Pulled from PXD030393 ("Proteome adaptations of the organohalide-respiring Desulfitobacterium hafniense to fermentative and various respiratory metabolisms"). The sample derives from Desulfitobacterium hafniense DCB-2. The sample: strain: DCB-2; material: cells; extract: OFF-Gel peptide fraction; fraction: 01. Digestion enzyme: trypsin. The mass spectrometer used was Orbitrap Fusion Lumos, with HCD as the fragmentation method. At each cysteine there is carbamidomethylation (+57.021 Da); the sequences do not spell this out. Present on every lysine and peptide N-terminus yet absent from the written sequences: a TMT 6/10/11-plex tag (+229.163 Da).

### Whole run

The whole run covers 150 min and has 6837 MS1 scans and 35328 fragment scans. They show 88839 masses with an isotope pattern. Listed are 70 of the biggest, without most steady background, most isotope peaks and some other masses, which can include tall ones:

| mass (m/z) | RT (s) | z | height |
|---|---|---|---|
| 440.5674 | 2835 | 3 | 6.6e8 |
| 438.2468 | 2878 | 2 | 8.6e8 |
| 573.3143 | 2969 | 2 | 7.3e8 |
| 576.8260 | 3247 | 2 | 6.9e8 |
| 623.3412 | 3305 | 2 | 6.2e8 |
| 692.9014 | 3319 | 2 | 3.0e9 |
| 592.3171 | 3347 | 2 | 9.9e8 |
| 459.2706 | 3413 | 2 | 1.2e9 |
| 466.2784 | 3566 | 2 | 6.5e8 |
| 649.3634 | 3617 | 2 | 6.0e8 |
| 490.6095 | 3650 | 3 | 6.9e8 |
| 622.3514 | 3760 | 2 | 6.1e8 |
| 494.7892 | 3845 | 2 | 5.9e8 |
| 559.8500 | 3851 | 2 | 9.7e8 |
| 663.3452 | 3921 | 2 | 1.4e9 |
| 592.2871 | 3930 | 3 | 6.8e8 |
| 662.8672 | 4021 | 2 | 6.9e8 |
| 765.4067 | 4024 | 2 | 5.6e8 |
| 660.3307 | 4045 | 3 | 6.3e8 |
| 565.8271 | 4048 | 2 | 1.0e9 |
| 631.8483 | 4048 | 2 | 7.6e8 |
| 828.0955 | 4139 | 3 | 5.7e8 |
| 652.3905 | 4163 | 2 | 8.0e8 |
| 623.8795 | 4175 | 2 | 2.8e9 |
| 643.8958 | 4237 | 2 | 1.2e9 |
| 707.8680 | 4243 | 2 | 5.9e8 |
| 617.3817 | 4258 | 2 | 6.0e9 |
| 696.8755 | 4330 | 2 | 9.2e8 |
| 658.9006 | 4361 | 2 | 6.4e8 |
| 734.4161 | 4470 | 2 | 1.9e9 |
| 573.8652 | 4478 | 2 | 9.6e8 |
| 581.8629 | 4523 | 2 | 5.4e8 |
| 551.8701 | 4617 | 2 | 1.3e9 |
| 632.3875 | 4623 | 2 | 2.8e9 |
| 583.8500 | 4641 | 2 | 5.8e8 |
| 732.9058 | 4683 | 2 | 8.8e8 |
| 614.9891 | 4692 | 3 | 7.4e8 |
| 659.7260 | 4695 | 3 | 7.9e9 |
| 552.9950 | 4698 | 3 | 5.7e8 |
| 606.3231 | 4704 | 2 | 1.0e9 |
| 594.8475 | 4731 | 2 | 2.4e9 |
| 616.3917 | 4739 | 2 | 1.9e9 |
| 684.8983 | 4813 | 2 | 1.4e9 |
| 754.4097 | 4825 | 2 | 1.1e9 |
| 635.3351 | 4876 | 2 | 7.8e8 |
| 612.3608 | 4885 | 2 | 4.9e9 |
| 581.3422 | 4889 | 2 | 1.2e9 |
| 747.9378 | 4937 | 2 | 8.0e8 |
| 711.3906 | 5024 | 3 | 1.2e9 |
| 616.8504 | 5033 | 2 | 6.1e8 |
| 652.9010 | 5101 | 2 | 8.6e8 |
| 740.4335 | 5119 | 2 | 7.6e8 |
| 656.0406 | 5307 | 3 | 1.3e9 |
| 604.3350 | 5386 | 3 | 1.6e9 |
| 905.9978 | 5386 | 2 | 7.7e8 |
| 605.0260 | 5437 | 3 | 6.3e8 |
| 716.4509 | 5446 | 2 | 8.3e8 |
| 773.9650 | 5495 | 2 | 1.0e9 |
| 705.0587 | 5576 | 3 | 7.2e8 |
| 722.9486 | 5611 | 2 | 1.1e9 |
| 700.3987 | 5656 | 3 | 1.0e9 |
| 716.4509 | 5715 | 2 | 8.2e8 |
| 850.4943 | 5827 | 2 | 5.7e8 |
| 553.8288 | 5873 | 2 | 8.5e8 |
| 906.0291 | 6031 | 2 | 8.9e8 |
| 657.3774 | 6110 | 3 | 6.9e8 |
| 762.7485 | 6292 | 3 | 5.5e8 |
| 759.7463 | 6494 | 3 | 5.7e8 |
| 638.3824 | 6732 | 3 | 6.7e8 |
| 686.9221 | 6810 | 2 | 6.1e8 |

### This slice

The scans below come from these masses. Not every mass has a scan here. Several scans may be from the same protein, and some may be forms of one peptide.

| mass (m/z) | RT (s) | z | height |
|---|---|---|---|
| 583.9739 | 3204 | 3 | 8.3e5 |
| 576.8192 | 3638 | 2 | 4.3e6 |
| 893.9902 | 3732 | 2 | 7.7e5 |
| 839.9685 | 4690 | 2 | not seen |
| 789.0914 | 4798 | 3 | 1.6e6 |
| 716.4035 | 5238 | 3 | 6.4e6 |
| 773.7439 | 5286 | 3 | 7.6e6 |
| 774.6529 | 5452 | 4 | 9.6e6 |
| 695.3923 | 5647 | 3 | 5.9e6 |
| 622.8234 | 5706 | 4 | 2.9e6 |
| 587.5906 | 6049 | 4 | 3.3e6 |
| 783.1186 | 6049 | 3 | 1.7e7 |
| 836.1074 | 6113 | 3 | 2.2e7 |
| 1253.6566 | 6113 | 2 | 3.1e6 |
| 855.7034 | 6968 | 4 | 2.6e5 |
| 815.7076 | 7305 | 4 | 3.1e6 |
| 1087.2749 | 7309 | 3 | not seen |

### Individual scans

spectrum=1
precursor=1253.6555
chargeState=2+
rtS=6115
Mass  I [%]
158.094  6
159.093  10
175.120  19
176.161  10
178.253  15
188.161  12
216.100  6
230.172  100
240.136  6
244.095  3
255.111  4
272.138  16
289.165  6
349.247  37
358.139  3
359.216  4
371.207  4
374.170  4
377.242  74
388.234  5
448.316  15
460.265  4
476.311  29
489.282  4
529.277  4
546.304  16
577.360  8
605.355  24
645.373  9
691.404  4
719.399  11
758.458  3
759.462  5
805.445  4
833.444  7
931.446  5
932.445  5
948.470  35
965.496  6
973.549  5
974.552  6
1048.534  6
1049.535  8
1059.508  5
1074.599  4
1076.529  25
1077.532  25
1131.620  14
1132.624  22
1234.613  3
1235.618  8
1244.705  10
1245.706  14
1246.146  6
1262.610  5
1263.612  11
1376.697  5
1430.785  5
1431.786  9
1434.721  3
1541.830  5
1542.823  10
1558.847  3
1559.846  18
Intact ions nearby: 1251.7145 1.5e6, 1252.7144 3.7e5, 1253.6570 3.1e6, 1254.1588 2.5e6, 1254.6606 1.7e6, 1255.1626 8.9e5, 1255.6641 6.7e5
Match: FVENNDQWLGTSQIVGTVNR
Assignment confidence: 99%
Also possible: n/a
From: Reductive dehalogenase (Dhaf_0713, B8FVZ1)
Explained peaks: y1-17 = 158.09 | immonium W = 159.09 | y1 = 175.12 | internal-SQ = 216.10 | cleaved tag = 230.17 | internal-EN = 244.10 | y2-17 = 272.14 | y2 = 289.17 | a1 = 349.25 | internal-ENN = 358.14 | y3-17 = 371.21 | internal-GTSQ = 374.17 | b1 = 377.24 | y3 = 388.23 | a2 = 448.32 | b2 = 476.31 | y4 = 489.28 | y5-17 = 529.28 | y5 = 546.30 | a3 = 577.36 | b3 = 605.36 | y6 = 645.37 | a4 = 691.40 | b4 = 719.40 | y7 = 758.46 | a5 = 805.45 | b5 = 833.44 | b6-17 = 931.45 | b6-17 M+1 = 932.45 | b6 = 948.47 | y9 = 973.55 | y9 M+1 = 974.55 | a7 = 1048.53 | a7 M+1 = 1049.54 | b7-17 = 1059.51 | y10 = 1074.60 | b7 = 1076.53 | b7 M+1 = 1077.53 | y11 = 1131.62 | a8 = 1234.61 | y12 = 1244.71 | y12 M+1 = 1245.71 | b8 = 1262.61 | y13 = 1430.79 | y14-17 = 1541.83 | y14 = 1558.85

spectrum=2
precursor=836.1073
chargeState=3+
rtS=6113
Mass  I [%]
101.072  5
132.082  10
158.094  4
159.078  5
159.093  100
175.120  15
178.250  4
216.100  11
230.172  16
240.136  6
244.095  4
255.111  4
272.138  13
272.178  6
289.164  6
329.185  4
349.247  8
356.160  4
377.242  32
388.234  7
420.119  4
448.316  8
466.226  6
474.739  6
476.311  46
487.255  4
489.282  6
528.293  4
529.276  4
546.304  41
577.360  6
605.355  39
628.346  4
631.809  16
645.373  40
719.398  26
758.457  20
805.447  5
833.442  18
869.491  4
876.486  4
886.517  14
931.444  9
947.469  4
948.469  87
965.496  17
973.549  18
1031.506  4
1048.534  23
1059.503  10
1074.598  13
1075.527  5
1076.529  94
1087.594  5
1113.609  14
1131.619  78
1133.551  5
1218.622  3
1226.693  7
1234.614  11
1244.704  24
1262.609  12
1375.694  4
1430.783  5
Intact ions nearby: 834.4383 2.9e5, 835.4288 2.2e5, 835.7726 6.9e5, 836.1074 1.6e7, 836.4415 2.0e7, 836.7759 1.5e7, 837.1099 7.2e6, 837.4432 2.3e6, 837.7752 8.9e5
Same neutral mass as scan 1, at another charge and at about the same time. Shared peaks include that scan's y5, y6, y7, y9, y10, y11, y12 and y13.
Match: FVENNDQWLGTSQIVGTVNR
Assignment confidence: 99%
Also possible: n/a
From: Reductive dehalogenase (Dhaf_0713, B8FVZ1)
Explained peaks: immonium Q = 101.07 | y1-17 = 158.09 | internal-GT = 159.08 | immonium W = 159.09 | y1 = 175.12 | internal-SQ = 216.10 | cleaved tag = 230.17 | internal-EN = 244.10 | y2-17 = 272.14 | y2 = 289.16 | internal-SQI = 329.19 | a1 = 349.25 | b1 = 377.24 | y3 = 388.23 | a2 = 448.32 | b2 = 476.31 | y4 = 489.28 | y5-18 = 528.29 | y5-17 = 529.28 | y5 = 546.30 | a3 = 577.36 | b3 = 605.36 | y6-17 = 628.35 | y6 = 645.37 | b4 = 719.40 | y7 = 758.46 | a5 = 805.45 | b5 = 833.44 | y8-17 = 869.49 | y8 = 886.52 | b6-17 = 931.44 | b6 = 948.47 | y9 = 973.55 | a7 = 1048.53 | b7-17 = 1059.50 | y10 = 1074.60 | b7 = 1076.53 | y11-18 = 1113.61 | y11 = 1131.62 | y12-18 = 1226.69 | a8 = 1234.61 | y12 = 1244.70 | b8 = 1262.61 | b9 = 1375.69 | y13 = 1430.78

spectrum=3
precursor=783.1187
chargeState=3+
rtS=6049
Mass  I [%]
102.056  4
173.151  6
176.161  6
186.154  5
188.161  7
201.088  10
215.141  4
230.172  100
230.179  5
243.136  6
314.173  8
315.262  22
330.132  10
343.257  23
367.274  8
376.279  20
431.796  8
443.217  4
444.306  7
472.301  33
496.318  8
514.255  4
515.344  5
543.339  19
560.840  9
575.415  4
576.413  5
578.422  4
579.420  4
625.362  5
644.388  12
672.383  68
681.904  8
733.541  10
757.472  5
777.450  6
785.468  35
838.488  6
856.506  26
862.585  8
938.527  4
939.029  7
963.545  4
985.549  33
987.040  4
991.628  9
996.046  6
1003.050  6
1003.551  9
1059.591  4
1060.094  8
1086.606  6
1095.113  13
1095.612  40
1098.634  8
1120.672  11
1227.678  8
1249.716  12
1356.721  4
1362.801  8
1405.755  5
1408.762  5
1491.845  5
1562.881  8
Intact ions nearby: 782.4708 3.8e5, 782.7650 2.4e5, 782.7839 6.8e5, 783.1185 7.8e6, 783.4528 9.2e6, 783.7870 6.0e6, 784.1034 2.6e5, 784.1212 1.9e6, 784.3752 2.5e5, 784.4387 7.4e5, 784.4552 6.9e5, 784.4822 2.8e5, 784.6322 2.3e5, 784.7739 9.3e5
Match: IEAEIAELEEEEKK
Assignment confidence: 99%
Also possible: n/a
From: Ribosome-binding ATPase YchF (ychF, B8G0J5)
Explained peaks: immonium E = 102.06 | internal-EA = 201.09 | internal-EI-28 = 215.14 | cleaved tag = 230.17 | internal-EI = 243.14 | internal-AEI = 314.17 | a1 = 315.26 | internal-EAE = 330.13 | b1 = 343.26 | y2(2+) = 367.27 | y1 = 376.28 | y3(2+) = 431.80 | internal-EAEI = 443.22 | a2 = 444.31 | b2 = 472.30 | y4(2+) = 496.32 | a3 = 515.34 | b3 = 543.34 | y5(2+) = 560.84 | y6(2+) = 625.36 | a4 = 644.39 | b4 = 672.38 | y7(2+) = 681.90 | y2 = 733.54 | a5 = 757.47 | parent-17(3+) = 777.45 | b5 = 785.47 | y10(2+) = 838.49 | b6 = 856.51 | y3 = 862.59 | y12(2+) = 938.53 | y12(2+) M+1 = 939.03 | b7 = 985.55 | y4 = 991.63 | y13(2+) = 1003.05 | y13(2+) M+1 = 1003.55 | b8 = 1098.63 | y5 = 1120.67 | b9 = 1227.68 | y6 = 1249.72 | b10 = 1356.72 | y7 = 1362.80 | y8 = 1491.85 | y9 = 1562.88

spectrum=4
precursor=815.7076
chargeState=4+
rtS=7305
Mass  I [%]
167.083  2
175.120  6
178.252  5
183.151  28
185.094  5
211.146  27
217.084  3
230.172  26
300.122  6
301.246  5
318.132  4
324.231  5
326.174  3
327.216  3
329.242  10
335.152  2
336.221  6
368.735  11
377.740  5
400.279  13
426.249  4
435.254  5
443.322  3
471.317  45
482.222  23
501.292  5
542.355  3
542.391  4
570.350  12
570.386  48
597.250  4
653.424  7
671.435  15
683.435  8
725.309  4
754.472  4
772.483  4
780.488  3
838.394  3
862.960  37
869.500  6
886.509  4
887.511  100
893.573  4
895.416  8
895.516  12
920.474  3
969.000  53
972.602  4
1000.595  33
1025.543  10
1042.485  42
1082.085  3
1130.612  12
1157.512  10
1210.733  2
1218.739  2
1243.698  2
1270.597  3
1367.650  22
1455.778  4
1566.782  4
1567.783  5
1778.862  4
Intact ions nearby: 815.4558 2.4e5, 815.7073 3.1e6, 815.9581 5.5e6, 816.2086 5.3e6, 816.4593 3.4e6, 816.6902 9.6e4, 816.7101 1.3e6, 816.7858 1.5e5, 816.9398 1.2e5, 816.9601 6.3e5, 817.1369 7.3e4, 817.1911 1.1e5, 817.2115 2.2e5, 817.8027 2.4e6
Match: VAAVTTDLPLLPDKPIDFGLQDFCR
Assignment confidence: 99%
Also possible: n/a
From: Reductive dehalogenase (Dhaf_0713, B8FVZ1)
Explained peaks: y1 = 175.12 | internal-LP-28 = 183.15 | internal-LP = 211.15 | internal-TD = 217.08 | cleaved tag = 230.17 | internal-TTD-18 = 300.12 | a1 = 301.25 | internal-TTD = 318.13 | internal-LPL = 324.23 | internal-DLP = 326.17 | b1 = 329.24 | y2 = 335.15 | b2 = 400.28 | a3 = 443.32 | b3 = 471.32 | y3 = 482.22 | a4 = 542.39 | internal-PDK = 570.35 | b4 = 570.39 | y4 = 597.25 | b5-18 = 653.42 | b5 = 671.44 | internal-LPDK = 683.44 | y5 = 725.31 | b6-18 = 754.47 | b6 = 772.48 | internal-PDKPI = 780.49 | y6 = 838.39 | y12(2+) = 862.96 | b7-18 = 869.50 | b7 = 887.51 | internal-PLLPDK = 893.57 | y7 = 895.42 | internal-PDKPID = 895.52 | y13(2+) = 920.47 | y14(2+) = 969.00 | a8 = 972.60 | b8 = 1000.60 | y15(2+) = 1025.54 | y8 = 1042.49 | y16(2+) = 1082.09 | y17(2+) = 1130.61 | y9 = 1157.51 | b10 = 1210.73 | y10 = 1270.60 | y11 = 1367.65

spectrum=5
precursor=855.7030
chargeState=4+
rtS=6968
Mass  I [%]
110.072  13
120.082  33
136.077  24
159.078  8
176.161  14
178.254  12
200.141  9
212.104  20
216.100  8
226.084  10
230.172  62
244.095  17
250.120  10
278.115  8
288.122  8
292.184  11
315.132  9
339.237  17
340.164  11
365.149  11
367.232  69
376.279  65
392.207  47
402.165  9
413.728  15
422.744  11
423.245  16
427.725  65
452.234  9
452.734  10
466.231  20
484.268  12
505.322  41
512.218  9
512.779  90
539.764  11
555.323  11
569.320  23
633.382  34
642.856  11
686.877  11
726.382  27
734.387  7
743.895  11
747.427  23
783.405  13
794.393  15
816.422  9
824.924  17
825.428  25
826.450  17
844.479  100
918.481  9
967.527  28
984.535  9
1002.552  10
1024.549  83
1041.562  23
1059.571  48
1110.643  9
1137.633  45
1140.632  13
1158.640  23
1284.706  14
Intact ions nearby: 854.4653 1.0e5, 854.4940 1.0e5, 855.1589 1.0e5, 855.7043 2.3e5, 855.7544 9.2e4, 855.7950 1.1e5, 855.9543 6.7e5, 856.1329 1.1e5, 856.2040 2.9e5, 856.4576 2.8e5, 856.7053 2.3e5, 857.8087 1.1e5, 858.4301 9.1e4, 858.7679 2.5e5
Match: HPFDGALGIFSNYVSAENIVGGTPNQEK
Assignment confidence: 99%
Also possible: n/a
From: Reductive dehalogenase (Dhaf_0713, B8FVZ1)
Explained peaks: immonium H = 110.07 | immonium F = 120.08 | immonium Y = 136.08 | internal-SA = 159.08 | internal-PN = 212.10 | internal-GGT = 216.10 | internal-EN-18 = 226.08 | cleaved tag = 230.17 | internal-EN = 244.10 | internal-NY-28 = 250.12 | internal-NY = 278.12 | internal-SAE = 288.12 | internal-AEN = 315.13 | a1 = 339.24 | internal-PNQ = 340.16 | internal-SNY = 365.15 | b1 = 367.23 | y1 = 376.28 | b5(2+) = 392.21 | internal-SAEN = 402.17 | y5(2+) = 422.74 | b6(2+) = 427.73 | b7(2+) = 484.27 | y2 = 505.32 | internal-FSNY = 512.22 | b8(2+) = 512.78 | b9(2+) = 569.32 | y3 = 633.38 | b10(2+) = 642.86 | b4 = 726.38 | b12-18(2+) = 734.39 | y4 = 747.43 | b5 = 783.41 | b13(2+) = 824.92 | b13(2+) M+1 = 825.43 | y5 = 844.48 | b7 = 967.53 | y7-18 = 984.54 | y7 = 1002.55 | b8 = 1024.55 | y8-18 = 1041.56 | y8 = 1059.57 | b9 = 1137.63 | y9-18 = 1140.63 | y9 = 1158.64 | b10 = 1284.71

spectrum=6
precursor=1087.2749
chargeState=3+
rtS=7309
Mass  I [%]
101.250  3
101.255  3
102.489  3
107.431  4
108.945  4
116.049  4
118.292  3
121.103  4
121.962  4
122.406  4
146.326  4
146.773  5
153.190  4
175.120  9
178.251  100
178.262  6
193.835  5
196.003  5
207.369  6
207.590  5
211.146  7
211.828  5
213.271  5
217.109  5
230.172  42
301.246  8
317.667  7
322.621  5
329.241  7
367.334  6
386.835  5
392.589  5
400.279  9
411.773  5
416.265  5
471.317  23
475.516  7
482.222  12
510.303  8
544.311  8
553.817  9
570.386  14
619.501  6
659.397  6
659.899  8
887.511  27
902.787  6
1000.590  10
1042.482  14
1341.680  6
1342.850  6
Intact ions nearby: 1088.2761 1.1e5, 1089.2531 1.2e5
Same neutral mass as scan 4, in a different charge state and at about the same time. Recurring here: that scan's b2, b3, b4, b7, b8, y1, y3 and y8.
Match: VAAVTTDLPLLPDKPIDFGLQDFCR
Assignment confidence: 90%
Also possible: n/a
From: Reductive dehalogenase (Dhaf_0713, B8FVZ1)
Explained peaks: y1 = 175.12 | cleaved tag = 230.17 | a1 = 301.25 | b1 = 329.24 | b2 = 400.28 | b3 = 471.32 | y3 = 482.22 | b4 = 570.39 | b7 = 887.51 | b8 = 1000.59 | y8 = 1042.48

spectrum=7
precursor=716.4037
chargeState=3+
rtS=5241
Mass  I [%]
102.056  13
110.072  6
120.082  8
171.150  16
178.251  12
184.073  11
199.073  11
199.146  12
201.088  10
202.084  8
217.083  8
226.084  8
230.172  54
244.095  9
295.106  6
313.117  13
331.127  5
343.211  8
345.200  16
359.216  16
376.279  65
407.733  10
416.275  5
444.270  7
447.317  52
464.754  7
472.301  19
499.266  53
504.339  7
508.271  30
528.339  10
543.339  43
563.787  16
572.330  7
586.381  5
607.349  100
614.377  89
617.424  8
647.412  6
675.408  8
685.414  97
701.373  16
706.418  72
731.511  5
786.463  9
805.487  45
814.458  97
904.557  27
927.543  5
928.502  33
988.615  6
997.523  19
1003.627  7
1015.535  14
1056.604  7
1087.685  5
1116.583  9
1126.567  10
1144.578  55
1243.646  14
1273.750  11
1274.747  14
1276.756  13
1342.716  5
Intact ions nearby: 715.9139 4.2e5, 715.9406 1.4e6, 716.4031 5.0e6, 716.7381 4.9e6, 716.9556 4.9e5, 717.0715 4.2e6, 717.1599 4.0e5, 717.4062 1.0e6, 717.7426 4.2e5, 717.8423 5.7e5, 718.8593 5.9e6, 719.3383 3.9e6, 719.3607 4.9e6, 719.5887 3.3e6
Match: EIAAAENSEVVVVCAK
Assignment confidence: 99%
Also possible: n/a
From: Ribosome-binding ATPase YchF (ychF, B8G0J5)
Explained peaks: immonium E = 102.06 | internal-VV-28 = 171.15 | internal-NS-18 = 184.07 | internal-SE-18 = 199.07 | internal-VV = 199.15 | internal-AE = 201.09 | internal-NS = 202.08 | internal-SE = 217.08 | internal-EN-18 = 226.08 | cleaved tag = 230.17 | internal-EN = 244.10 | internal-ENS-18 = 313.12 | internal-ENS = 331.13 | y4-17(2+) = 345.20 | b1 = 359.22 | y1 = 376.28 | y6-17(2+) = 444.27 | y2 = 447.32 | b2 = 472.30 | b3 = 543.34 | a4 = 586.38 | y3 = 607.35 | b4 = 614.38 | b5 = 685.41 | y4 = 706.42 | a6 = 786.46 | y5 = 805.49 | b6 = 814.46 | y6 = 904.56 | b7 = 928.50 | b8-18 = 997.52 | y7 = 1003.63 | b8 = 1015.54 | a9 = 1116.58 | b9-18 = 1126.57 | b9 = 1144.58 | b10 = 1243.65 | b11 = 1342.72

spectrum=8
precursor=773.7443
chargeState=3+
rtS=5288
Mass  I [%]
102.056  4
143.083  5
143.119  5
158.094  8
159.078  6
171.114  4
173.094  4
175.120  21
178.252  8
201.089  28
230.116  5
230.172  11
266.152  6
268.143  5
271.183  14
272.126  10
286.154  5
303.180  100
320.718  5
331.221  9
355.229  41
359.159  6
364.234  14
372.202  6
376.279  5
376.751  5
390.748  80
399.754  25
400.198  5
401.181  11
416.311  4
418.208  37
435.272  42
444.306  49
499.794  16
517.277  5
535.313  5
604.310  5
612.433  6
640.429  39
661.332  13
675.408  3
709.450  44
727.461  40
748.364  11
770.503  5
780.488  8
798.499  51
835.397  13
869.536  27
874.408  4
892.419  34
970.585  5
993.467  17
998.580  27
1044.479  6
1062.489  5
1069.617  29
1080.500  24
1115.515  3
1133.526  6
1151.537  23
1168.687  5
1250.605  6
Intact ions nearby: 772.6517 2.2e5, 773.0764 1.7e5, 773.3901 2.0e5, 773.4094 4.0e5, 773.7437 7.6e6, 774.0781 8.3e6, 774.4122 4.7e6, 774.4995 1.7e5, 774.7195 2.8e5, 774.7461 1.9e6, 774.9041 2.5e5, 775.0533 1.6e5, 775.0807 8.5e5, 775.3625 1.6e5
Match: TLPVSAAEAVASTGSSGSVN[Deamidated]GAR
Assignment confidence: 99%
Also possible: n/a
From: Reductive dehalogenase (Dhaf_0713, B8FVZ1)
Explained peaks: immonium E = 102.06 | internal-AA = 143.08 | internal-AV-28 = 143.12 | y1-17 = 158.09 | internal-SA = 159.08 | internal-AV = 171.11 | internal-AE-28 = 173.09 | y1 = 175.12 | internal-AE = 201.09 | internal-SAA = 230.12 | cleaved tag = 230.17 | internal-AAE = 272.13 | y3-17 = 286.15 | y3 = 303.18 | b1 = 331.22 | internal-SAAE = 359.16 | y4-18 = 400.20 | y4-17 = 401.18 | a2 = 416.31 | y4 = 418.21 | b2 = 444.31 | y5 = 517.28 | y6 = 604.31 | a4 = 612.43 | b4 = 640.43 | y7 = 661.33 | b5-18 = 709.45 | b5 = 727.46 | y8 = 748.36 | a6 = 770.50 | b6-18 = 780.49 | b6 = 798.50 | y9 = 835.40 | b7 = 869.54 | y10-18 = 874.41 | y10 = 892.42 | a8 = 970.59 | y11 = 993.47 | b8 = 998.58 | y12-18 = 1062.49 | b9 = 1069.62 | y12 = 1080.50 | y13-18 = 1133.53 | y13 = 1151.54 | b10 = 1168.69 | y14 = 1250.61

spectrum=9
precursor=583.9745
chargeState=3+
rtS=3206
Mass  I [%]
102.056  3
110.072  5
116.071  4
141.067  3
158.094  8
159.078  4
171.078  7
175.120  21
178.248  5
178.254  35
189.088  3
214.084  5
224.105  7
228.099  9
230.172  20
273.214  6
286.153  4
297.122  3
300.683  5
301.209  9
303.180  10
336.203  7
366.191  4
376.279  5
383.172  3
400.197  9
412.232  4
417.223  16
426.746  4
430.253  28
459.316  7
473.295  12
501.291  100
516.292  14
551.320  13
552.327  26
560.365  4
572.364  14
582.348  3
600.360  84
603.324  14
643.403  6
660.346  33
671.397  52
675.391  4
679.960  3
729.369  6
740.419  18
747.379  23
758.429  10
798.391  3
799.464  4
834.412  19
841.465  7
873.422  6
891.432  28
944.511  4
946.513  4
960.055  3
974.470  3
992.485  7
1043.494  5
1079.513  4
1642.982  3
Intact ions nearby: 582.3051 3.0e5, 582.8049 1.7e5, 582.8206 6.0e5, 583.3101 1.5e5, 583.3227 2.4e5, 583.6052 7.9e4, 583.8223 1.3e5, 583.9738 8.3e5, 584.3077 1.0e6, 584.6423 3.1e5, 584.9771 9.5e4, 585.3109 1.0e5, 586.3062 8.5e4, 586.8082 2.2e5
Match: AEAVASTGSSGSVNGAR
Assignment confidence: 99%
Also possible: n/a
From: Reductive dehalogenase (Dhaf_0713, B8FVZ1)
Explained peaks: immonium E = 102.06 | internal-AS-18 = 141.07 | y1-17 = 158.09 | internal-AS = 159.08 | internal-ST-18 = 171.08 | y1 = 175.12 | internal-ST = 189.09 | cleaved tag = 230.17 | a1 = 273.21 | y3-17 = 286.15 | b1 = 301.21 | y3 = 303.18 | y4-17 = 400.20 | y4 = 417.22 | b2 = 430.25 | a3 = 473.30 | b3 = 501.29 | y5 = 516.29 | a4 = 572.36 | b4-18 = 582.35 | b4 = 600.36 | y6 = 603.32 | a5 = 643.40 | y7 = 660.35 | b5 = 671.40 | y8-18 = 729.37 | b6-18 = 740.42 | y8 = 747.38 | b6 = 758.43 | y9 = 834.41 | b7-18 = 841.47 | y10-18 = 873.42 | y10 = 891.43 | y11-18 = 974.47 | y11 = 992.49 | y12 = 1079.51

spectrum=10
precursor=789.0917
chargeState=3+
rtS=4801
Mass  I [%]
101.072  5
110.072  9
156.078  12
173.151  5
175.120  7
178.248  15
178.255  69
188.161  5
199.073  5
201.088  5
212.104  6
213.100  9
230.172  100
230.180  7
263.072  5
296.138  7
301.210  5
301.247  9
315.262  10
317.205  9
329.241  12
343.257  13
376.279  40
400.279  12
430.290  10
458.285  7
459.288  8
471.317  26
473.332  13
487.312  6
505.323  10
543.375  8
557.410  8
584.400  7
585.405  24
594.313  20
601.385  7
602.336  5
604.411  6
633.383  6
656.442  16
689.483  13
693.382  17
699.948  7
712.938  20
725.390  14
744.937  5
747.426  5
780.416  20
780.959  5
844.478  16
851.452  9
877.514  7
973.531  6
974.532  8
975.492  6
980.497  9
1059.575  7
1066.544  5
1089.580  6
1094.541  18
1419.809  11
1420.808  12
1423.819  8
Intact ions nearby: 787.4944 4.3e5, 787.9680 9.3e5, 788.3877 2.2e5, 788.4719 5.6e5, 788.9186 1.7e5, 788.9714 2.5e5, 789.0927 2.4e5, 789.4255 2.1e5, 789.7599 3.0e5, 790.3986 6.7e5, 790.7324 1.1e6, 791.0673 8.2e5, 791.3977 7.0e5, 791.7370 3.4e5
Relative to scan 5, the neutral mass is about 1054.53 Da lighter. The peaks in common include that scan's y1, y2, y3, y4, y5 and y8.
Match: SNYVSAENIVGGTPNQEK
Assignment confidence: 99%
Also possible: n/a
From: Reductive dehalogenase (Dhaf_0713, B8FVZ1)
Explained peaks: immonium Q = 101.07 | cleaved tag = 230.17 | b1 = 317.21 | y1 = 376.28 | y2-18 = 487.31 | y2 = 505.32 | b3 = 594.31 | y3 = 633.38 | b4 = 693.38 | y4 = 747.43 | b5 = 780.42 | y5 = 844.48 | b6 = 851.45 | b7 = 980.50 | y8 = 1059.58 | a8 = 1066.54 | b8 = 1094.54

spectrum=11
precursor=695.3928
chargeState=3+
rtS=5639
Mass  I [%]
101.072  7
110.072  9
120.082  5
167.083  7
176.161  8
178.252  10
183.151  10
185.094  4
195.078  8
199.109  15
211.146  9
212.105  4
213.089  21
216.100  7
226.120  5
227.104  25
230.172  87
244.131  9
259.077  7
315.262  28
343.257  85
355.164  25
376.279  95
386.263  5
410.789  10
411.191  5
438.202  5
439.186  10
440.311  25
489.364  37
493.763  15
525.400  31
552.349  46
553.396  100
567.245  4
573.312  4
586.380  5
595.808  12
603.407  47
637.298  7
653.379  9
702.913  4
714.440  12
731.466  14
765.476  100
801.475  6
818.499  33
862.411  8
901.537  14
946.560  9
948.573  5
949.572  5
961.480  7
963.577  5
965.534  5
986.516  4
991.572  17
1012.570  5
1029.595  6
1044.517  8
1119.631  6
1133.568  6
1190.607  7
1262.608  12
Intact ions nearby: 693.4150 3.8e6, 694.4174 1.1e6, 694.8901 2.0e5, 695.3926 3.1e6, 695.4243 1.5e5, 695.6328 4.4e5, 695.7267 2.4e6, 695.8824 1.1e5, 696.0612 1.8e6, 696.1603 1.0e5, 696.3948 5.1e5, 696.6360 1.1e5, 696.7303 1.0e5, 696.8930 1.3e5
Match: LPIPDPEQM[Oxidation]SQNIK
Assignment confidence: 99%
Also possible: n/a
From: Reductive dehalogenase (Dhaf_0713, B8FVZ1)
Explained peaks: immonium Q = 101.07 | internal-PI-28 = 183.15 | internal-PD-28 = 185.09 | internal-PE-28 = 199.11 | internal-PI = 211.15 | internal-PD = 213.09 | internal-SQ = 216.10 | internal-PE = 227.10 | cleaved tag = 230.17 | a1 = 315.26 | b1 = 343.26 | internal-PEQ = 355.16 | y1 = 376.28 | internal-PDPE = 439.19 | b2 = 440.31 | y2 = 489.36 | a3 = 525.40 | b3 = 553.40 | internal-PDPEQ = 567.25 | y3-17 = 586.38 | y3 = 603.41 | y4-17 = 714.44 | y4 = 731.47 | b5 = 765.48 | y5-17 = 801.48 | y5 = 818.50 | y6-64 = 901.54 | a7 = 963.58 | y6 = 965.53 | b7 = 991.57 | y7-64 = 1029.60 | b8 = 1119.63

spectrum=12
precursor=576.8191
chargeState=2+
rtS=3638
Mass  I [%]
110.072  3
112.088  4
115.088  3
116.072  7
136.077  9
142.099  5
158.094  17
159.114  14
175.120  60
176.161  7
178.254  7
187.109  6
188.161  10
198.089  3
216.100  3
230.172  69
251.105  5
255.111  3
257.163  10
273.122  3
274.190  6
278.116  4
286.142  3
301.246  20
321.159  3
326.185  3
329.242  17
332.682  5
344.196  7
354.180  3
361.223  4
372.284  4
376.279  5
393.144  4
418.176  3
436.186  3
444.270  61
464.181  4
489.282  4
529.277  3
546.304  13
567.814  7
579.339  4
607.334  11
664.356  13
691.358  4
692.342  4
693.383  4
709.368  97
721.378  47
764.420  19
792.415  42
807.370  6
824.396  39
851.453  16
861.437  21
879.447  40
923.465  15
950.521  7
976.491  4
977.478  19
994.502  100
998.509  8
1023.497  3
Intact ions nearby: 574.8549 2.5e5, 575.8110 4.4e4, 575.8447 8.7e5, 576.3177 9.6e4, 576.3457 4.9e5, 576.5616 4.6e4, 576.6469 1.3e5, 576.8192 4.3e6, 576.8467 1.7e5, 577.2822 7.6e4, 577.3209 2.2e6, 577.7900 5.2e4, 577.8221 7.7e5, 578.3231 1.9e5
Match: VDYGGASVR
Assignment confidence: 99%
Also possible: n/a
From: Reductive dehalogenase (Dhaf_0713, B8FVZ1)
Explained peaks: immonium R-17 = 112.09 | immonium Y = 136.08 | y1-17 = 158.09 | internal-SV-28 = 159.11 | y1 = 175.12 | internal-SV = 187.11 | internal-GAS-18 = 198.09 | internal-GAS = 216.10 | cleaved tag = 230.17 | y2-17 = 257.16 | internal-GGAS = 273.12 | y2 = 274.19 | internal-YGG = 278.12 | a1 = 301.25 | b1 = 329.24 | y3-17 = 344.20 | y3 = 361.22 | internal-DYGG = 393.14 | b2 = 444.27 | y5 = 489.28 | y6-17 = 529.28 | y6 = 546.30 | parent-18(2+) = 567.81 | a3 = 579.34 | b3 = 607.33 | b4 = 664.36 | y7-18 = 691.36 | y7-17 = 692.34 | a5 = 693.38 | y7 = 709.37 | b5 = 721.38 | a6 = 764.42 | b6 = 792.42 | y8-17 = 807.37 | y8 = 824.40 | a7 = 851.45 | b7-18 = 861.44 | b7 = 879.45

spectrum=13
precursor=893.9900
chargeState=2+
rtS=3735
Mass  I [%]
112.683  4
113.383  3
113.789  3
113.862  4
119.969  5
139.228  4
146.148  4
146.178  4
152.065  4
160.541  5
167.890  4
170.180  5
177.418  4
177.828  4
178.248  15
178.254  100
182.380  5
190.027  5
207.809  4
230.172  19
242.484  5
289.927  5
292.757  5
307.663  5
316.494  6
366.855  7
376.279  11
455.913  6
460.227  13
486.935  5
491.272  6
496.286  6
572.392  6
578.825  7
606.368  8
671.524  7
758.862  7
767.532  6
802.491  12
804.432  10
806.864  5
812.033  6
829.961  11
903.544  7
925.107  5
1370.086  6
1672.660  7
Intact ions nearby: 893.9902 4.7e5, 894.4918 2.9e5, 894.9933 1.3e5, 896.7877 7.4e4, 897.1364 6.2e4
Match: DDISHSTPVTEK
Assignment confidence: 90%
Also possible: n/a
From: Reductive dehalogenase (Dhaf_0713, B8FVZ1)
Explained peaks: cleaved tag = 230.17 | y1 = 376.28 | b2 = 460.23 | y3 = 606.37 | y5 = 802.49 | y6 = 903.54

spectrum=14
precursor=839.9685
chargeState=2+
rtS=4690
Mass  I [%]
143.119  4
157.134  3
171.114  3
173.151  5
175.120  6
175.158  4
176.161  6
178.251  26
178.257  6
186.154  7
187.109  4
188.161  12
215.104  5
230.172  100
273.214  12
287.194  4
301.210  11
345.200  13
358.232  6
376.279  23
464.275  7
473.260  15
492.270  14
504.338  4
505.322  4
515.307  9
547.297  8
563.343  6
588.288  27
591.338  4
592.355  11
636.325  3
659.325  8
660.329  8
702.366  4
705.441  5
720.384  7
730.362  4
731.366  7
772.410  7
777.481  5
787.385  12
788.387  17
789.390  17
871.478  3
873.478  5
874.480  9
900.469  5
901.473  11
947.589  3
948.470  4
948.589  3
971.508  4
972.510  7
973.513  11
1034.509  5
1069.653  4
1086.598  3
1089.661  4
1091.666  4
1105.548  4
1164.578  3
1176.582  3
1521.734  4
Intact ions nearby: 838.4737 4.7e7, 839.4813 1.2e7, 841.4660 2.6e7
Match: DFVENGGLNGAK
Assignment confidence: 99%
Also possible: n/a
From: Ribosome-binding ATPase YchF (ychF, B8G0J5)
Explained peaks: cleaved tag = 230.17 | b1 = 345.20 | y1 = 376.28 | a2 = 464.28 | b2 = 492.27 | y3 = 504.34 | a3 = 563.34 | b3 = 591.34 | b4-18 = 702.37 | b4 = 720.38 | b7 = 948.47

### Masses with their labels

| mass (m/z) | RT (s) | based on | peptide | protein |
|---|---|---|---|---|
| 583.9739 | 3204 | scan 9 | AEAVASTGSSGSVNGAR | Reductive dehalogenase (B8FVZ1) |
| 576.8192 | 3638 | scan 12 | VDYGGASVR | Reductive dehalogenase (B8FVZ1) |
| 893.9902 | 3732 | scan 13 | DDISHSTPVTEK | Reductive dehalogenase (B8FVZ1) |
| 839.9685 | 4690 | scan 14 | DFVENGGLNGAK | ychF |
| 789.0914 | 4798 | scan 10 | SNYVSAENIVGGTPNQEK | Reductive dehalogenase (B8FVZ1) |
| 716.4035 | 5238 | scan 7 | EIAAAENSEVVVVCAK | ychF |
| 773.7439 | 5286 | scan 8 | TLPVSAAEAVASTGSSGSVN[Deamidated]GAR | Reductive dehalogenase (B8FVZ1) |
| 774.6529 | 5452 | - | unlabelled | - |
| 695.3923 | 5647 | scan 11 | LPIPDPEQM[Oxidation]SQNIK | Reductive dehalogenase (B8FVZ1) |
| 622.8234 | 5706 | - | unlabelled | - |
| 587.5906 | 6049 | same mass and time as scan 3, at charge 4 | IEAEIAELEEEEKK | ychF |
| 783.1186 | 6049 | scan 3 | IEAEIAELEEEEKK | ychF |
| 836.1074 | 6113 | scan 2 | FVENNDQWLGTSQIVGTVNR | Reductive dehalogenase (B8FVZ1) |
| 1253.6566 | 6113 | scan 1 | FVENNDQWLGTSQIVGTVNR | Reductive dehalogenase (B8FVZ1) |
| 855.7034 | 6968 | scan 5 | HPFDGALGIFSNYVSAENIVGGTPNQEK | Reductive dehalogenase (B8FVZ1) |
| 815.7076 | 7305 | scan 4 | VAAVTTDLPLLPDKPIDFGLQDFCR | Reductive dehalogenase (B8FVZ1) |
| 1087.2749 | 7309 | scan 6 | VAAVTTDLPLLPDKPIDFGLQDFCR | Reductive dehalogenase (B8FVZ1) |

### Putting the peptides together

- Scans 1, 2, 4, 5, 6, 8, 9, 10, 11, 12 and 13: 9 peptides of Reductive dehalogenase (Dhaf_0713, B8FVZ1). These scans cover residues 42-64, 71-99, 132-173, 209-220 and 317-341 of its 458 residues.
- Scans 3, 7 and 14: 3 peptides of Ribosome-binding ATPase YchF (ychF, B8G0J5). These scans cover residues 227-256 and 329-340 of its 366 residues.